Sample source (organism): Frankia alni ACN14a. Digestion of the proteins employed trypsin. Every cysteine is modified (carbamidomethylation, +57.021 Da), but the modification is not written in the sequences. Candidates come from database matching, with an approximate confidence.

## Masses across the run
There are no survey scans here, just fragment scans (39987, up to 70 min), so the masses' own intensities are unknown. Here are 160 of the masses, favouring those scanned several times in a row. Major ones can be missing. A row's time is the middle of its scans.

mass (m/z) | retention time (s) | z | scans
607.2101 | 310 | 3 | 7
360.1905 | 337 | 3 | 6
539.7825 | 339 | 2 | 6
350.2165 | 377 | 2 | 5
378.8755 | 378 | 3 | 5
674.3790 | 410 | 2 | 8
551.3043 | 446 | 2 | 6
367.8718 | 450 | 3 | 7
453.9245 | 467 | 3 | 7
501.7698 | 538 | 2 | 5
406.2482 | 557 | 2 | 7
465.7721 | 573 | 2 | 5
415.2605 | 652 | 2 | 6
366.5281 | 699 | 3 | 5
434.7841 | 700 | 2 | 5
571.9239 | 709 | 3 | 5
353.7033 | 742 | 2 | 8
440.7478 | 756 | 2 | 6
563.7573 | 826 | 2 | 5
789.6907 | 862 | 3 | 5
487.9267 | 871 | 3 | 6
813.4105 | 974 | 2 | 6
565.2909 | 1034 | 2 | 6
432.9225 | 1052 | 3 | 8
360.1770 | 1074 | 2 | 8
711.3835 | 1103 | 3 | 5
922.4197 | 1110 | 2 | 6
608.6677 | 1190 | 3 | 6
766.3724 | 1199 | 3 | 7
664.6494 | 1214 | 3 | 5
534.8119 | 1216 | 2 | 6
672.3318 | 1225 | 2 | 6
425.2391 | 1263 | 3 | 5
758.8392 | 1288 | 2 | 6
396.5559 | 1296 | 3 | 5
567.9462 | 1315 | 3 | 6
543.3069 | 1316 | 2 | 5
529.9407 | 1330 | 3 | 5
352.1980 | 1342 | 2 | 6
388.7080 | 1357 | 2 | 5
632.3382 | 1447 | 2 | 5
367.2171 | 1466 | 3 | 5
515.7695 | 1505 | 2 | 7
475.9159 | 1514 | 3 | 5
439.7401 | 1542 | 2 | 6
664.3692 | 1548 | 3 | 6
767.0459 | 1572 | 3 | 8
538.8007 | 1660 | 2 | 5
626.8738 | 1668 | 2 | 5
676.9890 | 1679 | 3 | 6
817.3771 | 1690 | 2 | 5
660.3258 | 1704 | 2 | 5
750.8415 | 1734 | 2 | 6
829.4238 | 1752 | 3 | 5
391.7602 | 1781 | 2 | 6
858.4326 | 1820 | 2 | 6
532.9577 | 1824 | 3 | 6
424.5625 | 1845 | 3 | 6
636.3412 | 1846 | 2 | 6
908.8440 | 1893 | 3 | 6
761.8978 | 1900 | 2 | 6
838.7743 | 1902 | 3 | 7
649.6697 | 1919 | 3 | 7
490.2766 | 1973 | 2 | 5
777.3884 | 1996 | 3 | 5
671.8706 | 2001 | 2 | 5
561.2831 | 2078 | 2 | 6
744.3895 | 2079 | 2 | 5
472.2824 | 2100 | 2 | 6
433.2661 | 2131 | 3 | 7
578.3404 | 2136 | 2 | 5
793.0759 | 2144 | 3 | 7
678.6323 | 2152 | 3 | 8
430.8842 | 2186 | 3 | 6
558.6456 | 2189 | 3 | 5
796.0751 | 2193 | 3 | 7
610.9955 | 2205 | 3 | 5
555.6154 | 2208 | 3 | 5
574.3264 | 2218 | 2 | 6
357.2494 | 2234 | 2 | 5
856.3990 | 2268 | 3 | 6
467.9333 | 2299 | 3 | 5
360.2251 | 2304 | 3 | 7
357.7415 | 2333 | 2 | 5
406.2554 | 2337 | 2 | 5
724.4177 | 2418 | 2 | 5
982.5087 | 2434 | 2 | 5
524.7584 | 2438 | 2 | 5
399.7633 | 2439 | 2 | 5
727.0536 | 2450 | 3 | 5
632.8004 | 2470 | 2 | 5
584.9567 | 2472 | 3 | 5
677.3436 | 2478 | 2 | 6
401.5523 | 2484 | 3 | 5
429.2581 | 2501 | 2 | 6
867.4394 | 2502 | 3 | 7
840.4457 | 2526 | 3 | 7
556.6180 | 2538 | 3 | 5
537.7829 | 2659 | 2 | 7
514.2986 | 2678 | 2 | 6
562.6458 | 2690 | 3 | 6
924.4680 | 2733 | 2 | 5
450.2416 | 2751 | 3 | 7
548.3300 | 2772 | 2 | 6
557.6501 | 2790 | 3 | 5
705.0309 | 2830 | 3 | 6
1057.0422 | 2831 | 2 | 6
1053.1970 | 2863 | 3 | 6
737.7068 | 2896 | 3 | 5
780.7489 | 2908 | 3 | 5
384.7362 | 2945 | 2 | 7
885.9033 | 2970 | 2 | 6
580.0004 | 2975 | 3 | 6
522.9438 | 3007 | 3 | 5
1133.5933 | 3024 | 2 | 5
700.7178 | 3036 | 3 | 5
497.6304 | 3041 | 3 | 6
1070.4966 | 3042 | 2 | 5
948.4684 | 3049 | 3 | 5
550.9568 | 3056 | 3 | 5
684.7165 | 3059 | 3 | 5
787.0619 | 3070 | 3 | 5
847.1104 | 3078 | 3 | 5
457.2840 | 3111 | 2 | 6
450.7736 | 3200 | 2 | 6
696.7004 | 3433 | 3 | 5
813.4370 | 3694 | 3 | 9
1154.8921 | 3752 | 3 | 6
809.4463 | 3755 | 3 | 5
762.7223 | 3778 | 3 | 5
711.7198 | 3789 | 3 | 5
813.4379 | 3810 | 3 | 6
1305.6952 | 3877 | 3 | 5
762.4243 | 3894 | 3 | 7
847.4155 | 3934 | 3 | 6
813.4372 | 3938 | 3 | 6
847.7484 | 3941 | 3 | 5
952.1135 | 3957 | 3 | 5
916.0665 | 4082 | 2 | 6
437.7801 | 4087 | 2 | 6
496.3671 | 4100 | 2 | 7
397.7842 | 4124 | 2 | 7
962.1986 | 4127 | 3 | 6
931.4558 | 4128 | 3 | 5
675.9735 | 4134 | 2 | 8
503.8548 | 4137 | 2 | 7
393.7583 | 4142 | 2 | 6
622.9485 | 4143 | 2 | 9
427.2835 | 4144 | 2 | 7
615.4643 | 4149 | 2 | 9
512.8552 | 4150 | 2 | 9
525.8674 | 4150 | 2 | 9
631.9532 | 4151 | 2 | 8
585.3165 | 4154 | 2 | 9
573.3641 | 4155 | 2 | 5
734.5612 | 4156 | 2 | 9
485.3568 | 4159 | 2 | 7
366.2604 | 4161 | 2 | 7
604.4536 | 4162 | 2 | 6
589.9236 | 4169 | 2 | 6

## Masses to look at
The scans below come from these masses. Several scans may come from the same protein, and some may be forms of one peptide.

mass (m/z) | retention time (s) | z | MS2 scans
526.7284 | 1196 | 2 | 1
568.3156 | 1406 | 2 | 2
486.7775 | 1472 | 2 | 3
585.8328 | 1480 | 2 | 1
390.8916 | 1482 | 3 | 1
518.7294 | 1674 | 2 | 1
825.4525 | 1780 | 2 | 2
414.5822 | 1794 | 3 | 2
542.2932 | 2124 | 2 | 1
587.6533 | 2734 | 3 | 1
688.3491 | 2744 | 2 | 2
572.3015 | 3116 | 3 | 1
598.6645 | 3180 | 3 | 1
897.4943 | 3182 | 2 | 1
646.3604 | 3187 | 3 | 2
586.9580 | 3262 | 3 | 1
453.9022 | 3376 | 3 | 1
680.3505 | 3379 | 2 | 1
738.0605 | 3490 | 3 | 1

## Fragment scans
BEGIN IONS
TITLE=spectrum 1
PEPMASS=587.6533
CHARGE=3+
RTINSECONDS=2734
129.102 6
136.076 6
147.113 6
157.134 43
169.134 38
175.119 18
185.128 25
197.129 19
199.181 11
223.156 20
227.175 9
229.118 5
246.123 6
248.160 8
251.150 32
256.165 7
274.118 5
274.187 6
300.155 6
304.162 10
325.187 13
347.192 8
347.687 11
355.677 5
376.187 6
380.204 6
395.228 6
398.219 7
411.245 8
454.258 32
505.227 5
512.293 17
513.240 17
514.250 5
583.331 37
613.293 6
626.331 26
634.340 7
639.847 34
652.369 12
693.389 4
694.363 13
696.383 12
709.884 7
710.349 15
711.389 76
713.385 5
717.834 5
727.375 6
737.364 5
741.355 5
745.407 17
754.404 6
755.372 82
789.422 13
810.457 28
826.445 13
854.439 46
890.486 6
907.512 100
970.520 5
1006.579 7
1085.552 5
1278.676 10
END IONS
What each peak is: 169.134 int. VP-CO | 175.119 y1+ | 197.129 int. VP | 223.156 a2+ | 229.118 int. DL | 251.150 b2+ | 274.187 y2+ | 325.187 int. PVQ | 347.192 y6-H2O++ | 347.687 y6-NH3++ | 376.187 int. LFD | 380.204 b3-H2O+ | 398.219 b3+ | 411.245 y3+ | 454.258 y8++ | 505.227 int. FDLE | 512.293 y4+ | 513.240 b4+ | 583.331 y5+ | 626.331 b5+ | 694.363 y6-NH3+ | 711.389 y6+ | 727.375 a6+ | 737.364 b6-H2O+ | 755.372 b6+ | 810.457 y7+ | 826.445 a7+ | 854.439 b7+ | 890.486 y8-NH3+ | 907.512 y8+ | 1006.579 y9+
Peptide: HLFDLEVPVQATHVR, probability 99%
Likely also present: ALADLPAAERPYVFTK/3 at m/z 587.99, with 147.113 y1+ | 185.128 b2+ | 248.160 y2+ | 256.165 b3+ | 395.228 y3+ | 652.369 b7+ | 1278.676 y11+

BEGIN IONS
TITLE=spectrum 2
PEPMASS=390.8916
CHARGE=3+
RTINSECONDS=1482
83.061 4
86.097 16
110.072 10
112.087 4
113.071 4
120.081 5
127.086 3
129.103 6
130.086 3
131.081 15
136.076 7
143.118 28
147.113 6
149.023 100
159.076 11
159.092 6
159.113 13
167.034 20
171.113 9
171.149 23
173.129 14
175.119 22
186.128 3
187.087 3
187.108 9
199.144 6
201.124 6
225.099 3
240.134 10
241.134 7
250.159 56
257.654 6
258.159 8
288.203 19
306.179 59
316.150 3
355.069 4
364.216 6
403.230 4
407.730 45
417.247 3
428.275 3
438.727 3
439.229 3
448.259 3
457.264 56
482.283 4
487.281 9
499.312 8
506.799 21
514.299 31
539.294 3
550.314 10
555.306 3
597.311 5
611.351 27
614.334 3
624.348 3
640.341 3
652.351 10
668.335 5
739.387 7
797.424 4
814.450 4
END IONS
What each peak is: 86.097 immonium L/I | 112.087 immonium R-NH3 | 131.081 a2+ | 159.076 b2+ | 175.119 y1+ | 240.134 b3-H2O+ | 250.159 y4++ | 316.150 int. SLD | 364.216 y6++ | 407.730 y7++ | 428.275 y3+ | 448.259 y8-H2O++ | 457.264 y8++ | 482.283 y4-NH3+ | 499.312 y4+ | 506.799 y9++ | 550.314 y10++ | 597.311 y5-NH3+ | 614.334 y5+ | 797.424 y7-NH3+ | 814.450 y7+
Peptide: ASVVSLDAPRR, probability 99%

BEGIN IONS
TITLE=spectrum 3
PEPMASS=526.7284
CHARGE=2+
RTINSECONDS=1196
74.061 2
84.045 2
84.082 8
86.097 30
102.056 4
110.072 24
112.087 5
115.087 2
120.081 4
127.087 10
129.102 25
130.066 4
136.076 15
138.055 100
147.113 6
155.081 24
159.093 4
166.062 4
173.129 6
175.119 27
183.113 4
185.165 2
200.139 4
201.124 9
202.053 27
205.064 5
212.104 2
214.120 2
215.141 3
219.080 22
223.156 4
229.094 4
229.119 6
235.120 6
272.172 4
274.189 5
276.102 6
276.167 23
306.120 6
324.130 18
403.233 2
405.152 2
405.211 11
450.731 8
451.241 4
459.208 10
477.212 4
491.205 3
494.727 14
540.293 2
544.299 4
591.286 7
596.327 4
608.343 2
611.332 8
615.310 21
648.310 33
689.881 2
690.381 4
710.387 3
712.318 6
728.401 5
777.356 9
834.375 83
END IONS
What each peak is: 74.061 immonium T | 84.045 immonium E-H2O | 102.056 immonium E | 112.087 immonium R-NH3 | 155.081 b2-CH4SO+ | 159.093 immonium W | 175.119 y1+ | 212.104 b3-CH4SO+ | 219.080 b2+ | 276.102 b3+ | 276.167 y2+ | 405.211 y3+ | 459.208 y8-CH4SO++ | 491.205 y8++ | 494.727 p-CH4SO++ | 591.286 y4+ | 648.310 y5+ | 777.356 y6+ | 834.375 y7+
Peptide: AM[+15.9949]GEGWETR, probability 99%

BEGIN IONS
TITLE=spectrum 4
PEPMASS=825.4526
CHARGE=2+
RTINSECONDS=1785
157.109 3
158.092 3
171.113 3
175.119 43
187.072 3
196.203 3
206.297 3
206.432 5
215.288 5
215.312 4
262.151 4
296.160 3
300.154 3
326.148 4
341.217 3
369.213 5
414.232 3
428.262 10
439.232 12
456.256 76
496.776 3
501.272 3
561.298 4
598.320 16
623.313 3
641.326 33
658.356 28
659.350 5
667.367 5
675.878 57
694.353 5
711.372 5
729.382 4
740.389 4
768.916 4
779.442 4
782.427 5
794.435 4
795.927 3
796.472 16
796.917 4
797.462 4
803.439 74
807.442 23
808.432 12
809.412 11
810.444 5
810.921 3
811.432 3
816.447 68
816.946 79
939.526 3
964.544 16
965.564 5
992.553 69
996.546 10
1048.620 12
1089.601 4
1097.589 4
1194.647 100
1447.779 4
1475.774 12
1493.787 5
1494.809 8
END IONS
What each peak is: 157.109 y1-H2O+ | 158.092 y1-NH3+ | 171.113 b2+ | 175.119 y1+ | 187.072 int. GE | 262.151 y2+ | 296.160 int. PPT | 300.154 b3+ | 369.213 int. PTGI | 428.262 a4+ | 439.232 b4-NH3+ | 456.256 b4+ | 496.776 b10++ | 561.298 y5+ | 641.326 y6-NH3+ | 658.356 y6+ | 667.367 y13-NH3++ | 675.878 y13++ | 694.353 b7-NH3+ | 711.372 b7+ | 729.382 y7+ | 740.389 y14++ | 768.916 y15++ | 807.442 b8-NH3+ | 808.432 y8-H2O+ | 809.412 y8-NH3+ | 816.447 p-H2O++ | 816.946 p-NH3++ | 939.526 y9+ | 992.553 b10+ | 996.546 y10+ | 1089.601 b11+ | 1097.589 y11+ | 1194.647 y12+ | 1447.779 a15+ | 1475.774 b15+
Peptide: IGERPTGIPAPPTTSR, probability 99%

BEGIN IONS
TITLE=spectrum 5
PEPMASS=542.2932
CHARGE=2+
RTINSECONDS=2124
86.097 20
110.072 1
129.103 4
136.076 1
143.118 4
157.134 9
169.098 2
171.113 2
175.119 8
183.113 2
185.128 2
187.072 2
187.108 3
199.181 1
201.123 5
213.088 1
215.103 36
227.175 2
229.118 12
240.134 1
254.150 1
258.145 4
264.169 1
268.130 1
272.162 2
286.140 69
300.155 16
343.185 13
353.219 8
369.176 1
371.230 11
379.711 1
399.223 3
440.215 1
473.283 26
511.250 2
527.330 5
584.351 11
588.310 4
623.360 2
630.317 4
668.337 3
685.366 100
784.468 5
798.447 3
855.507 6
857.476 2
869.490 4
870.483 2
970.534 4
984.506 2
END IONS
What each peak is: 86.097 immonium L/I | 143.118 int. GL-CO | 157.134 int. AI-CO | 171.113 int. GL | 175.119 y1+ | 185.128 int. AI | 187.072 int. DA | 187.108 a2+ | 213.088 int. PD | 215.103 b2+ | 258.145 a3+ | 268.130 b3-H2O+ | 286.140 b3+ | 343.185 y7++ | 371.230 a4+ | 399.223 b4+ | 440.215 int. PDGGL | 473.283 y5+ | 511.250 int. PDGGLA | 588.310 y6+ | 685.366 y7+ | 798.447 y8+ | 869.490 y9+ | 984.506 y10+
Peptide: VDAIPDGGLAR, probability 99%
Likely also present: IDAVTGPAALR/2 at m/z 542.31, with 229.118 b2+ | 300.155 b3+ | 527.330 y5+ | 584.351 y6+ | 784.468 y8+ | 855.507 y9+ | 970.534 y10+

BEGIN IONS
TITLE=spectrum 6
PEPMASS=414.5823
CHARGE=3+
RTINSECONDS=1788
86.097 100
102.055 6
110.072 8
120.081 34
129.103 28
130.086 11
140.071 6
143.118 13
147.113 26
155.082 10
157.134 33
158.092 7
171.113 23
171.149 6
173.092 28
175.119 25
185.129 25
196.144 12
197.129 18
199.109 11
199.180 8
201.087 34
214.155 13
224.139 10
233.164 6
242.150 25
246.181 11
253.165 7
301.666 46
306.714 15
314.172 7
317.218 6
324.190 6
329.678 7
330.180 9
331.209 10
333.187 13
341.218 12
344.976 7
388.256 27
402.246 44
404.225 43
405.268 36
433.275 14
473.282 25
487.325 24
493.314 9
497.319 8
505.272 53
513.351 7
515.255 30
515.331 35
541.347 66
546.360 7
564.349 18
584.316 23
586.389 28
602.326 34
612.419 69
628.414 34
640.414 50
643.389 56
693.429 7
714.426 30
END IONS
What each peak is: 86.097 immonium L/I | 158.092 y1-NH3+ | 175.119 y1+ | 253.165 b2-NH3+ | 301.666 y6++ | 333.187 y3+ | 404.225 y4+ | 505.272 y5+ | 513.351 a5+ | 541.347 b5+ | 584.316 y6-H2O+ | 602.326 y6+ | 612.419 a6+ | 640.414 b6+
Peptide: LRLTGVPTATGR, probability 99%
Likely also present: QLVVAAVK/2 at m/z 414.27, with 147.113 y1+ | 242.150 b2+ | 246.181 y2+ | 317.218 y3+ | 341.218 b3+ | 388.256 y4+ | 487.325 y5+ | 586.389 y6+

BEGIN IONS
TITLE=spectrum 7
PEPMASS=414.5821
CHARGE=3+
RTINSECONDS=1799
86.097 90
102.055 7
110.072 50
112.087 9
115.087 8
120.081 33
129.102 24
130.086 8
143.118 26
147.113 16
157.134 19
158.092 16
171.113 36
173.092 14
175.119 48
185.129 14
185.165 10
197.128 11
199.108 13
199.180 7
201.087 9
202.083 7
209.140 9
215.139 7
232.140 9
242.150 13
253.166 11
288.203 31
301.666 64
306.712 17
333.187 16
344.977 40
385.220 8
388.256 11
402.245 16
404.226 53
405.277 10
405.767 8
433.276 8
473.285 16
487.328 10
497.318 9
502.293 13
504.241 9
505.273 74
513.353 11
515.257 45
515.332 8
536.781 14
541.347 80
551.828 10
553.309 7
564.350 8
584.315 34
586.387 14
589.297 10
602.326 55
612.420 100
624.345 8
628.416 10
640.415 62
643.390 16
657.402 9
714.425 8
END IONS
The same precursor as scan 6 and at about the same time. Recurring here: scan 6's b5+, b6+, y1+, y3+, y4+, y5+, y6+ and y6++.
What each peak is: 86.097 immonium L/I | 112.087 immonium R-NH3 | 158.092 y1-NH3+ | 173.092 int. TA | 175.119 y1+ | 197.128 int. VP | 199.108 int. PT | 215.139 int. LT | 232.140 y2+ | 253.166 b2-NH3+ | 301.666 y6++ | 333.187 y3+ | 404.226 y4+ | 505.273 y5+ | 513.353 a5+ | 541.347 b5+ | 584.315 y6-H2O+ | 602.326 y6+ | 612.420 a6+ | 640.415 b6+
Peptide: LRLTGVPTATGR, probability 99%
Likely also present: AVALAAVGR/2 at m/z 414.26, with 171.113 b2+ | 242.150 b3+ | 402.245 y4+ | 473.285 y5+ | 657.402 y7+

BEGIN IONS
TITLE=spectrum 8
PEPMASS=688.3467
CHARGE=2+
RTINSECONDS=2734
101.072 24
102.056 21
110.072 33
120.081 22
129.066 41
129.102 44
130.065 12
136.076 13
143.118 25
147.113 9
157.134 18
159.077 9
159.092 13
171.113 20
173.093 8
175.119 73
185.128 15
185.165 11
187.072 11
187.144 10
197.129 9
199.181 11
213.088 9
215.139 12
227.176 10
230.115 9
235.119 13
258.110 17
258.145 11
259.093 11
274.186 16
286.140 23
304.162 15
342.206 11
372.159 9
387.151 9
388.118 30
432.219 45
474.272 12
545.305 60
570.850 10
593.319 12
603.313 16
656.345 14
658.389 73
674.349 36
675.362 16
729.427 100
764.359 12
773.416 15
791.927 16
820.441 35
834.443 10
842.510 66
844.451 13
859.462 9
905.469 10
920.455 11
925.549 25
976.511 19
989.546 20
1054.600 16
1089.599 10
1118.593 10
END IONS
What each peak is: 101.072 a2+ | 102.056 immonium E | 129.066 b2+ | 157.134 int. LA-CO | 175.119 y1+ | 185.128 int. LA | 199.181 int. LL-CO | 227.176 int. LL | 230.115 a3+ | 258.110 b3+ | 259.093 int. EE | 304.162 y2+ | 387.151 b4+ | 432.219 y3+ | 545.305 y4+ | 656.345 p-CH4SO++ | 658.389 y5+ | 729.427 y6+ | 842.510 y7+ | 925.549 y8-CH4SO+ | 989.546 y8+ | 1118.593 y9+
Peptide: GAEEM[+15.9949]LALLQER, probability 99%

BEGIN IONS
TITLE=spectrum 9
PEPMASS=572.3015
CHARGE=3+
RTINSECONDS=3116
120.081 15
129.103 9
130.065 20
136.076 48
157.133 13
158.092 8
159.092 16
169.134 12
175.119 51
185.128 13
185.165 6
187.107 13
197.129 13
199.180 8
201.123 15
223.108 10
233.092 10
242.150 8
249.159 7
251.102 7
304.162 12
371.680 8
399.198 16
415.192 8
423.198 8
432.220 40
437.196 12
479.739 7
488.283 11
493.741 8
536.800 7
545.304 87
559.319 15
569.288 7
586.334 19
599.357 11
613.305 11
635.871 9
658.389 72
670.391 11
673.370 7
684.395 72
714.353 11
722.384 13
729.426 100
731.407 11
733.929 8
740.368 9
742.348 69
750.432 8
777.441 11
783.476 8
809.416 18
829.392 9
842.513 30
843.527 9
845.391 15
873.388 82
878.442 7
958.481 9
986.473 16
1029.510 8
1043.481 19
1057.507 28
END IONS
Compared with scan 8, this peptide measures about 339.20 Da heavier. Shared peaks include scan 8's y1+, y2+, y3+, y4+, y5+, y6+ and y7+.
What each peak is: 157.133 int. LA-CO | 158.092 y1-NH3+ | 175.119 y1+ | 185.128 int. LA | 242.150 int. LQ | 304.162 y2+ | 371.680 b8++ | 415.192 y3-NH3+ | 432.220 y3+ | 437.196 b9++ | 493.741 b10++ | 545.304 y4+ | 613.305 b7+ | 658.389 y5+ | 714.353 a8+ | 729.426 y6+ | 742.348 b8+ | 842.513 y7+ | 845.391 a9+ | 873.388 b9+ | 958.481 a10+ | 986.473 b10+ | 1029.510 a11+ | 1057.507 b11+
Peptide: AAGRGAEEMLALLQER, probability 99%

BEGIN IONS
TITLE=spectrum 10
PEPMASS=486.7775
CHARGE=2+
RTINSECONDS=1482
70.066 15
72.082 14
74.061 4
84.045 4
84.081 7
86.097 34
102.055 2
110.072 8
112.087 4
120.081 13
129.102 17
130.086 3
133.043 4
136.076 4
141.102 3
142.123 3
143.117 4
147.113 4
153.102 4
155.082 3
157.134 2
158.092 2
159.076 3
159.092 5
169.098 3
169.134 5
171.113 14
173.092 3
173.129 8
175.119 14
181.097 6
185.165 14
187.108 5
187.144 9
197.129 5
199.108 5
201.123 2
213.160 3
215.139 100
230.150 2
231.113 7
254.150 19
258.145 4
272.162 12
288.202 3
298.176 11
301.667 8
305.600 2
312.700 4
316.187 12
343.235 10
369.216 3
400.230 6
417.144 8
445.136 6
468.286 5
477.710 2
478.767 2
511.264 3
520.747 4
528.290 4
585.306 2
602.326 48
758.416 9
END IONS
Relative to scan 7, the neutral mass is about 269.18 Da lighter. The peaks in common include scan 7's y1+, y6+ and y6++. Shifted by that mass: scan 7's b5+ to 272.162 (b3+ here).
What each peak is: 70.066 immonium P | 72.082 immonium V | 74.061 immonium T | 86.097 immonium L/I | 112.087 immonium R-NH3 | 155.082 int. TA-H2O | 158.092 y1-NH3+ | 159.076 int. TG | 171.113 int. PT-CO | 173.092 int. TA | 175.119 y1+ | 181.097 int. PT-H2O | 187.144 a2+ | 197.129 b2-H2O+ | 199.108 int. PT | 215.139 b2+ | 254.150 b3-H2O+ | 258.145 int. TGV | 272.162 b3+ | 298.176 int. VPT | 301.667 y6++ | 369.216 int. VPTA | 468.286 b5+ | 602.326 y6+ | 758.416 y8+
Peptide: LTGVPTATGR, probability 99%

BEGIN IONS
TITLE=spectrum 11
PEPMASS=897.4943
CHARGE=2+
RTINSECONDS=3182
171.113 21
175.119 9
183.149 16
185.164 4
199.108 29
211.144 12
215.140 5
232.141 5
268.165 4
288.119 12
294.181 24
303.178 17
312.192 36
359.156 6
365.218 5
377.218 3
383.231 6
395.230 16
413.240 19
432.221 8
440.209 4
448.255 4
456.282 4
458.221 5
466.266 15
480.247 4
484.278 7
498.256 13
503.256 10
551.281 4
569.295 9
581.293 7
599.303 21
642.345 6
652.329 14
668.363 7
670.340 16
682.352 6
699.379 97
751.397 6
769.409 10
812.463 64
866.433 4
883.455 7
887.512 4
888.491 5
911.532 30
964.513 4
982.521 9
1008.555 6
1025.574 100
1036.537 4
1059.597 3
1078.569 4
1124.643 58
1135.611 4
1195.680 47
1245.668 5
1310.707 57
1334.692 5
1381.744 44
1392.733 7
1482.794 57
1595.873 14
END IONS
What each peak is: 171.113 a2+ | 175.119 y1+ | 183.149 int. PI-CO | 199.108 b2+ | 211.144 int. PI | 215.140 int. IT | 232.141 y2+ | 268.165 int. PVA | 288.119 int. TAD | 294.181 b3-H2O+ | 303.178 y3+ | 312.192 b3+ | 359.156 int. TADA | 383.231 int. PITA | 395.230 b4-H2O+ | 413.240 b4+ | 432.221 y4+ | 456.282 a5+ | 466.266 b5-H2O+ | 484.278 b5+ | 498.256 int. PITAD | 503.256 y5+ | 569.295 int. PITADA | 581.293 b6-H2O+ | 599.303 b6+ | 642.345 a7+ | 652.329 b7-H2O+ | 670.340 b7+ | 682.352 y7-NH3+ | 699.379 y7+ | 751.397 b8-H2O+ | 769.409 b8+ | 812.463 y8+ | 866.433 b9-NH3+ | 883.455 b9+ | 888.491 p-H2O++ | 911.532 y9+ | 964.513 b10-H2O+ | 982.521 b10+ | 1008.555 y10-NH3+ | 1025.574 y10+ | 1078.569 b11-NH3+ | 1124.643 y11+ | 1195.680 y12+ | 1310.707 y13+ | 1381.744 y14+ | 1482.794 y15+ | 1595.873 y16+
Peptide: TPITADAVNVLPVAEAGR, probability 99%

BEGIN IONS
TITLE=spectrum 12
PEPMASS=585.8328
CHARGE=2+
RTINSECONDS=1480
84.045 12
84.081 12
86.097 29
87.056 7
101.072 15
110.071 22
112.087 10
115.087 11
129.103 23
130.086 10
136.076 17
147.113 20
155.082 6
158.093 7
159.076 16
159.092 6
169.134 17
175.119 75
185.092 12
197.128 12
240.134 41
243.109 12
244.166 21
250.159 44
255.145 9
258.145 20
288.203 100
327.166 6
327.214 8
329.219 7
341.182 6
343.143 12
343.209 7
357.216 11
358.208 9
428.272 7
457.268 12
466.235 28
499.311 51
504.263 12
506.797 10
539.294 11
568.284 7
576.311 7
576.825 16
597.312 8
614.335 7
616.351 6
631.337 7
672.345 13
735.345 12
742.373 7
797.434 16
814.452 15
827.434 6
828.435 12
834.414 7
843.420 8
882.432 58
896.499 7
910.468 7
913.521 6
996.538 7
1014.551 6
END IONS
Same neutral mass as scan 2, at another charge and at about the same time. Shared peaks include that scan's b2+, y1+, y3+, y4+, y5+, y7+, y8++ and y9++.
What each peak is: 86.097 immonium L/I | 112.087 immonium R-NH3 | 158.093 y1-NH3+ | 159.076 b2+ | 175.119 y1+ | 240.134 b3-H2O+ | 258.145 b3+ | 329.219 a4+ | 357.216 b4+ | 428.272 y3+ | 457.268 y8++ | 499.311 y4+ | 506.797 y9++ | 576.825 p-H2O++ | 597.312 y5-NH3+ | 614.335 y5+ | 797.434 y7-NH3+ | 814.452 y7+ | 896.499 y8-NH3+ | 913.521 y8+ | 996.538 b10+
Peptide: ASVVSLDAPRR, probability 99%

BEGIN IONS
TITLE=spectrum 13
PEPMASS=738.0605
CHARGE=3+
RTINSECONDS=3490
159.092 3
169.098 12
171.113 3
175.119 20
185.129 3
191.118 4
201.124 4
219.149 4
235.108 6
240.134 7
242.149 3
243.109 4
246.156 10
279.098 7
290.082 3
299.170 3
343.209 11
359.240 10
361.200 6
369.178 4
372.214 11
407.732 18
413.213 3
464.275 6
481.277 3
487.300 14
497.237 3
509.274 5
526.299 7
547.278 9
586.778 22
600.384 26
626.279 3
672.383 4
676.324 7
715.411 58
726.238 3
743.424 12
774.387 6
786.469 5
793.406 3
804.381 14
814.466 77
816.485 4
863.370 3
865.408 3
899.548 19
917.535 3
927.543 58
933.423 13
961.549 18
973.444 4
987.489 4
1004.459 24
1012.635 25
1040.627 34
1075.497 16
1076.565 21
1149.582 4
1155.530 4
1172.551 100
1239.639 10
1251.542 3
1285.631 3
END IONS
What each peak is: 159.092 immonium W | 169.098 int. PA | 175.119 y1+ | 185.129 int. LA | 240.134 int. PAA | 361.200 y2+ | 369.178 int. PAAE | 372.214 b7++ | 407.732 b8++ | 464.275 b9++ | 497.237 int. PAAEQ | 547.278 y3+ | 586.778 y9++ | 626.279 int. PAAEQE | 672.383 b6+ | 676.324 y4+ | 743.424 b7+ | 804.381 y5+ | 814.466 b8+ | 899.548 a9+ | 927.543 b9+ | 933.423 y6+ | 1004.459 y7+ | 1012.635 a10+ | 1040.627 b10+ | 1075.497 y8+ | 1155.530 y9-NH3+ | 1172.551 y9+ | 1285.631 y10+
Peptide: RPFGTLAALLPAAEQEWWR, probability 99%
Likely also present: GIQNLCESAYDFVDLQIAR/3 at m/z 738.03, with 171.113 b2+ | 246.156 y2+ | 299.170 b3+ | 359.240 y3+ | 413.213 b4+ | 487.300 y4+ | 526.299 b5+ | 600.384 y5+ | 715.411 y6+ | 961.549 y8+ | 973.444 b9+ | 1239.639 y10+

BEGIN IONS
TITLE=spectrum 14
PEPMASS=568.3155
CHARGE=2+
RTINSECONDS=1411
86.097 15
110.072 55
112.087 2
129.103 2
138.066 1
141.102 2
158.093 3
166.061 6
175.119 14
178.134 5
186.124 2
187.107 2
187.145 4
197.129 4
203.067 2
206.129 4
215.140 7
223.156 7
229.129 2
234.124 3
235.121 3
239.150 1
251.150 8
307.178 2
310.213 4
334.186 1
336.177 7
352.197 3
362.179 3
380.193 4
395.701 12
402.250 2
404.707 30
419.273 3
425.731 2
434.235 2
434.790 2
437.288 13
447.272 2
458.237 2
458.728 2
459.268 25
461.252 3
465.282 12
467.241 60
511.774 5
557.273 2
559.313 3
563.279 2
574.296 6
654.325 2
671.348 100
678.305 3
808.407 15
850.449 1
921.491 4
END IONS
What each peak is: 86.097 immonium L/I | 110.072 immonium H | 112.087 immonium R-NH3 | 158.093 y1-NH3+ | 175.119 y1+ | 187.145 a2+ | 197.129 b2-H2O+ | 215.140 b2+ | 223.156 int. IH-CO | 229.129 y2-NH3+ | 235.121 int. HP | 251.150 int. IH | 310.213 b3-H2O+ | 334.186 int. TIH-H2O | 336.177 y7++ | 352.197 int. TIH | 395.701 y8-H2O++ | 402.250 y4+ | 404.707 y8++ | 437.288 a4+ | 447.272 b4-H2O+ | 459.268 y5+ | 461.252 y9++ | 465.282 b4+ | 511.774 y10++ | 557.273 y6-NH3+ | 559.313 p-H2O++ | 574.296 y6+ | 654.325 y7-NH3+ | 671.348 y7+ | 808.407 y8+ | 921.491 y9+
Peptide: LTIHPDGGVAR, probability 99%

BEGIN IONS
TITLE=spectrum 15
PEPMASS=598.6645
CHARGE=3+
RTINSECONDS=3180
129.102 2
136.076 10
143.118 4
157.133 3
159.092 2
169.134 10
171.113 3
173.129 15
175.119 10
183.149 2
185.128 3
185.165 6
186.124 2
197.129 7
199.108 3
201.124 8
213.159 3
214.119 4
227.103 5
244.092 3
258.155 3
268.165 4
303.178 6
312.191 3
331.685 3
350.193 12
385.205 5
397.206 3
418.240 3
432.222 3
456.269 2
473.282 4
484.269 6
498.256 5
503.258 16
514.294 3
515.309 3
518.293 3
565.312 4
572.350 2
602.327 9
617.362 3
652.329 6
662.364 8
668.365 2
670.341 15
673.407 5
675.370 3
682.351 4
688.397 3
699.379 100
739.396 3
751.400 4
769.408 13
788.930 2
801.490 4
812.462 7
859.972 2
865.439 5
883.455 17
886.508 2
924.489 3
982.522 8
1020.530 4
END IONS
Same neutral mass as scan 11, in a different charge state and at about the same time. The peaks in common include that scan's b9+, b10+, y1+, y3+, y4+, y5+, y7+ and y8+.
What each peak is: 169.134 int. PV-CO | 171.113 a2+ | 175.119 y1+ | 185.165 int. VL-CO | 186.124 int. VN-CO | 197.129 int. PV | 199.108 b2+ | 213.159 int. VL | 214.119 int. VN | 268.165 int. PVA | 303.178 y3+ | 312.191 b3+ | 350.193 y7++ | 397.206 int. PVAE | 432.222 y4+ | 456.269 y9++ | 498.256 int. PITAD | 503.258 y5+ | 602.327 y6+ | 652.329 b7-H2O+ | 670.341 b7+ | 682.351 y7-NH3+ | 699.379 y7+ | 751.400 b8-H2O+ | 769.408 b8+ | 812.462 y8+ | 865.439 b9-H2O+ | 883.455 b9+ | 982.522 b10+
Peptide: TPITADAVNVLPVAEAGR, probability 99%

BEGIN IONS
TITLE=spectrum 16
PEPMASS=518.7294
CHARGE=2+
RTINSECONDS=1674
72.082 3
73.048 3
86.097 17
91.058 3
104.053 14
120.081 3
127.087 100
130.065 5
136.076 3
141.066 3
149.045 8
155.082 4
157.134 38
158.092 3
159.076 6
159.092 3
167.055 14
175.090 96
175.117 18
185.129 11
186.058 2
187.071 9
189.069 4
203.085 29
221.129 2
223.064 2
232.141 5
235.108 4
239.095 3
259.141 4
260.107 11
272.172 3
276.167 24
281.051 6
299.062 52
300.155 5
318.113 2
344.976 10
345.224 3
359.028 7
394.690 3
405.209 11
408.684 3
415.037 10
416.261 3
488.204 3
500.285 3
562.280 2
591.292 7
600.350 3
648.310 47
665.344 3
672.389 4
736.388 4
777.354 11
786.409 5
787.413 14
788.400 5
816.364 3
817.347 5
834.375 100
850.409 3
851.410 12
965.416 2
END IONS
Against scan 3, this peptide measures about 16.00 Da lighter. Recurring here: scan 3's y1+, y2+, y3+, y4+, y5+, y6+ and y7+. Shifted by that mass: scan 3's b2+ to 203.085, b3+ to 260.107.
What each peak is: 104.053 immonium M | 158.092 y1-NH3+ | 159.076 int. GE-CO | 159.092 immonium W | 175.090 a2+ | 175.117 y1+ | 187.071 int. GE | 189.069 int. MG | 203.085 b2+ | 259.141 y2-NH3+ | 260.107 b3+ | 276.167 y2+ | 318.113 int. MGE | 405.209 y3+ | 408.684 y7-H2O++ | 591.292 y4+ | 648.310 y5+ | 777.354 y6+ | 816.364 y7-H2O+ | 817.347 y7-NH3+ | 834.375 y7+ | 965.416 y8+
Peptide: AMGEGWETR, probability 99%
Likely also present: AIDAM[+15.9949]TAIGR/2 at m/z 517.77, with 185.129 b2+ | 232.141 y2+ | 300.155 b3+ | 345.224 y3+ | 416.261 y4+ | 850.409 y8+

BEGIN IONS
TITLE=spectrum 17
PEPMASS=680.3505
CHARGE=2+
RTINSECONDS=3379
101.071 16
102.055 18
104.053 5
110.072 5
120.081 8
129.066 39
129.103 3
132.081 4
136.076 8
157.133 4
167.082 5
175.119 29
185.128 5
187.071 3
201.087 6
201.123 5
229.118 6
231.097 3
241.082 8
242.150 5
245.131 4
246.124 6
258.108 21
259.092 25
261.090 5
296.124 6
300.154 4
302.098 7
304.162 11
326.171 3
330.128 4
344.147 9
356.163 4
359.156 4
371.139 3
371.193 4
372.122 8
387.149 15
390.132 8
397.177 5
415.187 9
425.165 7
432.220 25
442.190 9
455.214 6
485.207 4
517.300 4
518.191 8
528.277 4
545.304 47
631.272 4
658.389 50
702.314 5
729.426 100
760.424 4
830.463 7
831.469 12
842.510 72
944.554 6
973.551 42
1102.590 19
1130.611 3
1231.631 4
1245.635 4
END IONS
Relative to scan 8, this peptide measures about 15.99 Da lighter. Recurring here: scan 8's b4+, y1+, y2+, y3+, y4+, y5+, y6+ and y7+. Moved by the same mass: that scan's y8+ to 973.551, y9+ to 1102.590.
What each peak is: 101.071 a2+ | 102.055 immonium E | 104.053 immonium M | 129.066 b2+ | 157.133 int. LA-CO | 175.119 y1+ | 185.128 int. LA | 201.087 int. AE | 231.097 int. EE-CO | 241.082 int. EE-H2O | 242.150 int. LQ | 245.131 int. ML | 258.108 b3+ | 259.092 int. EE | 261.090 int. EM | 304.162 y2+ | 330.128 int. AEE | 359.156 a4+ | 371.193 int. LQE | 372.122 int. EEM-H2O | 387.149 b4+ | 390.132 int. EEM | 432.220 y3+ | 518.191 b5+ | 528.277 y4-NH3+ | 545.304 y4+ | 631.272 b6+ | 658.389 y5+ | 702.314 b7+ | 729.426 y6+ | 842.510 y7+ | 973.551 y8+ | 1102.590 y9+ | 1231.631 y10+
Peptide: GAEEMLALLQER, probability 99%

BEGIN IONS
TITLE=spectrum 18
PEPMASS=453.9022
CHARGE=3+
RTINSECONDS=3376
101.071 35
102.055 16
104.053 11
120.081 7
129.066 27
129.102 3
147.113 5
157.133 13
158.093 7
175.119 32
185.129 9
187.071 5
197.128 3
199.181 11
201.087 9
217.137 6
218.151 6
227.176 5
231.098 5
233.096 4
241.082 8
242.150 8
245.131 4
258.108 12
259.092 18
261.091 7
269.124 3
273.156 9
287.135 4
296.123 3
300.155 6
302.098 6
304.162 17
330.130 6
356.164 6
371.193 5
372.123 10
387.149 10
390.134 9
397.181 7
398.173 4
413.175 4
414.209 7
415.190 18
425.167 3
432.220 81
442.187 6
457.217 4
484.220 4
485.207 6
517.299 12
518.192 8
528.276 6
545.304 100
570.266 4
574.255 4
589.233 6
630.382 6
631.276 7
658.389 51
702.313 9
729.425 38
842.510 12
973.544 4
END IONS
Same neutral mass as scan 17, in a different charge state and at about the same time. Recurring here: that scan's y1+, y2+, y3+, y4+, y5+, y6+, y7+ and y8+.
What each peak is: 101.071 a2+ | 102.055 immonium E | 104.053 immonium M | 129.066 b2+ | 157.133 int. LA-CO | 158.093 y1-NH3+ | 175.119 y1+ | 185.129 int. LA | 199.181 int. LL-CO | 201.087 int. AE | 217.137 int. ML-CO | 227.176 int. LL | 231.098 int. EE-CO | 233.096 int. EM-CO | 241.082 int. EE-H2O | 242.150 int. LQ | 245.131 int. ML | 258.108 b3+ | 259.092 int. EE | 261.091 int. EM | 273.156 y4++ | 287.135 y2-NH3+ | 304.162 y2+ | 330.130 int. AEE | 371.193 int. LQE | 372.123 int. EEM-H2O | 387.149 b4+ | 390.134 int. EEM | 414.209 y3-H2O+ | 415.190 y3-NH3+ | 432.220 y3+ | 518.192 b5+ | 528.276 y4-NH3+ | 545.304 y4+ | 631.276 b6+ | 658.389 y5+ | 702.313 b7+ | 729.425 y6+ | 842.510 y7+ | 973.544 y8+
Peptide: GAEEMLALLQER, probability 99%

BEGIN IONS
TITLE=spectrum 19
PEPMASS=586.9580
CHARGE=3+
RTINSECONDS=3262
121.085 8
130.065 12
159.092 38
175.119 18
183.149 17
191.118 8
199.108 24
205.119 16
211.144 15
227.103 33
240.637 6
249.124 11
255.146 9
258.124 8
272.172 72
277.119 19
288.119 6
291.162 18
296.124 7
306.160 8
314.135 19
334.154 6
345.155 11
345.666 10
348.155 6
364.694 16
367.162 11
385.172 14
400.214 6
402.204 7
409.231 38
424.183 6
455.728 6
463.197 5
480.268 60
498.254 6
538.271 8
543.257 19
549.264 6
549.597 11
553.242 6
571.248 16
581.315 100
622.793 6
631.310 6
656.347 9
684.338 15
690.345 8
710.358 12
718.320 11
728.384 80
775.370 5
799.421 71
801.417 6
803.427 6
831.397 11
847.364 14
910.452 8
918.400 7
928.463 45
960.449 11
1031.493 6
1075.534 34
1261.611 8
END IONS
What each peak is: 159.092 immonium W | 175.119 y1+ | 183.149 a2+ | 199.108 int. PE-CO | 205.119 y3++ | 211.144 b2+ | 227.103 int. PE | 240.637 y4++ | 249.124 int. FT | 255.146 y2-NH3+ | 258.124 int. AW | 272.172 y2+ | 277.119 int. FE | 288.119 int. ESA | 291.162 y5++ | 296.124 int. PES-H2O | 306.160 int. WF-CO | 314.135 int. PES | 334.154 int. WF | 345.155 int. SAW | 348.155 int. FEA | 364.694 y6++ | 385.172 int. PESA | 400.214 y7++ | 409.231 y3+ | 455.728 y8-H2O++ | 463.197 int. WFE | 480.268 y4+ | 498.254 b5+ | 538.271 y9++ | 549.264 y14+++ | 549.597 y14+++ iso1 | 571.248 int. PESAW | 581.315 y5+ | 622.793 y10-NH3++ | 631.310 y10++ | 684.338 b6+ | 718.320 int. PESAWF | 728.384 y6+ | 799.421 y7+ | 831.397 b7+ | 910.452 y8-H2O+ | 928.463 y8+ | 960.449 b8+ | 1031.493 b9+ | 1075.534 y9+ | 1261.611 y10+
Peptide: LPESAWFEAFTAHPR, probability 99%

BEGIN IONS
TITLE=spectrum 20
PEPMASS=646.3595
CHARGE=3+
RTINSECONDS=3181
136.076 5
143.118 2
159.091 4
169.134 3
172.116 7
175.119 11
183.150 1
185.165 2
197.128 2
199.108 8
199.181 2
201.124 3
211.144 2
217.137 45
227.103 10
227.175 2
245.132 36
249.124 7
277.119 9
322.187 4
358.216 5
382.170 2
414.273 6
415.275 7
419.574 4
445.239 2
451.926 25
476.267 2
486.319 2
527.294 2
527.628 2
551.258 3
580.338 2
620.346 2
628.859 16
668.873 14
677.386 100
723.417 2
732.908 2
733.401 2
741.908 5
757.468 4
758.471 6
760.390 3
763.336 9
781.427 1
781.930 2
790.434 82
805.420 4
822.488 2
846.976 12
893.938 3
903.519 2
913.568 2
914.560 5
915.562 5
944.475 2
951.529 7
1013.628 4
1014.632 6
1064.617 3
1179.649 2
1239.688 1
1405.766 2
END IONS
What each peak is: 169.134 int. PV-CO | 175.119 y1+ | 183.150 int. LP-CO | 197.128 int. PV | 199.108 int. PE-CO | 199.181 int. LL-CO | 211.144 int. LP | 217.137 a2+ | 227.103 int. PE | 227.175 int. LL | 245.132 b2+ | 249.124 int. FT | 358.216 b3+ | 527.294 y14+++ | 527.628 y14+++ iso1 | 580.338 y10++ | 620.346 y11-NH3++ | 628.859 y11++ | 668.873 y12-NH3++ | 677.386 y12++ | 732.908 y13-H2O++ | 733.401 y13-NH3++ | 741.908 y13++ | 781.427 y14-H2O++ | 781.930 y14-H2O++ iso1 | 790.434 y14++ | 805.420 y7+ | 846.976 y15++ | 903.519 y16++ | 1239.688 y11-NH3+
Peptide: MLLPEPPVVRPGVFTER, probability 99%
Likely also present: VRGLEPAVELLPDGGDFR/3 at m/z 647.35, with 322.187 y2+ | 551.258 y5+ | 723.417 b7+ | 763.336 y7+ | 822.488 b8+ | 951.529 b9+ | 1064.617 b10+

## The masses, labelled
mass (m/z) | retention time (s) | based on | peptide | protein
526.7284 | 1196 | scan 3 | AM[+15.9949]GEGWETR | alc
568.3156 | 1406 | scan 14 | LTIHPDGGVAR | alc
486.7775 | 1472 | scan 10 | LTGVPTATGR | alc
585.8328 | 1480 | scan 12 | ASVVSLDAPRR | alc
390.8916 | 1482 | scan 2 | ASVVSLDAPRR | alc
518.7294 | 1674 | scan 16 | AMGEGWETR | alc
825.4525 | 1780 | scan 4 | IGERPTGIPAPPTTSR | alc
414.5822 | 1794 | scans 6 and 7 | LRLTGVPTATGR | alc
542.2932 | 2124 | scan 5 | VDAIPDGGLAR | alc
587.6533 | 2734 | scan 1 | HLFDLEVPVQATHVR | alc
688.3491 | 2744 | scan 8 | GAEEM[+15.9949]LALLQER | alc
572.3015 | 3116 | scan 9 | AAGRGAEEMLALLQER | alc
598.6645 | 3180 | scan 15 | TPITADAVNVLPVAEAGR | alc
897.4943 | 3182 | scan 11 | TPITADAVNVLPVAEAGR | alc
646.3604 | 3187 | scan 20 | MLLPEPPVVRPGVFTER | alc
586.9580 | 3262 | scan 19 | LPESAWFEAFTAHPR | alc
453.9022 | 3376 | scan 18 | GAEEMLALLQER | alc
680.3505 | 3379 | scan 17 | GAEEMLALLQER | alc
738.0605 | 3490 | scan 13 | RPFGTLAALLPAAEQEWWR | alc

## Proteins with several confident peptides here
- Scans 1, 2, 3, 4, 5, 6, 7, 8, 9, 10, 11, 12, 13, 14, 15, 16, 17, 18, 19 and 20: 14 peptides of Probable allantoicase (alc, Q0RQQ6). These scans cover residues 49-65, 144-161, 169-179, 231-239, 314-351, 388-448 and 483-498 of its 529 residues.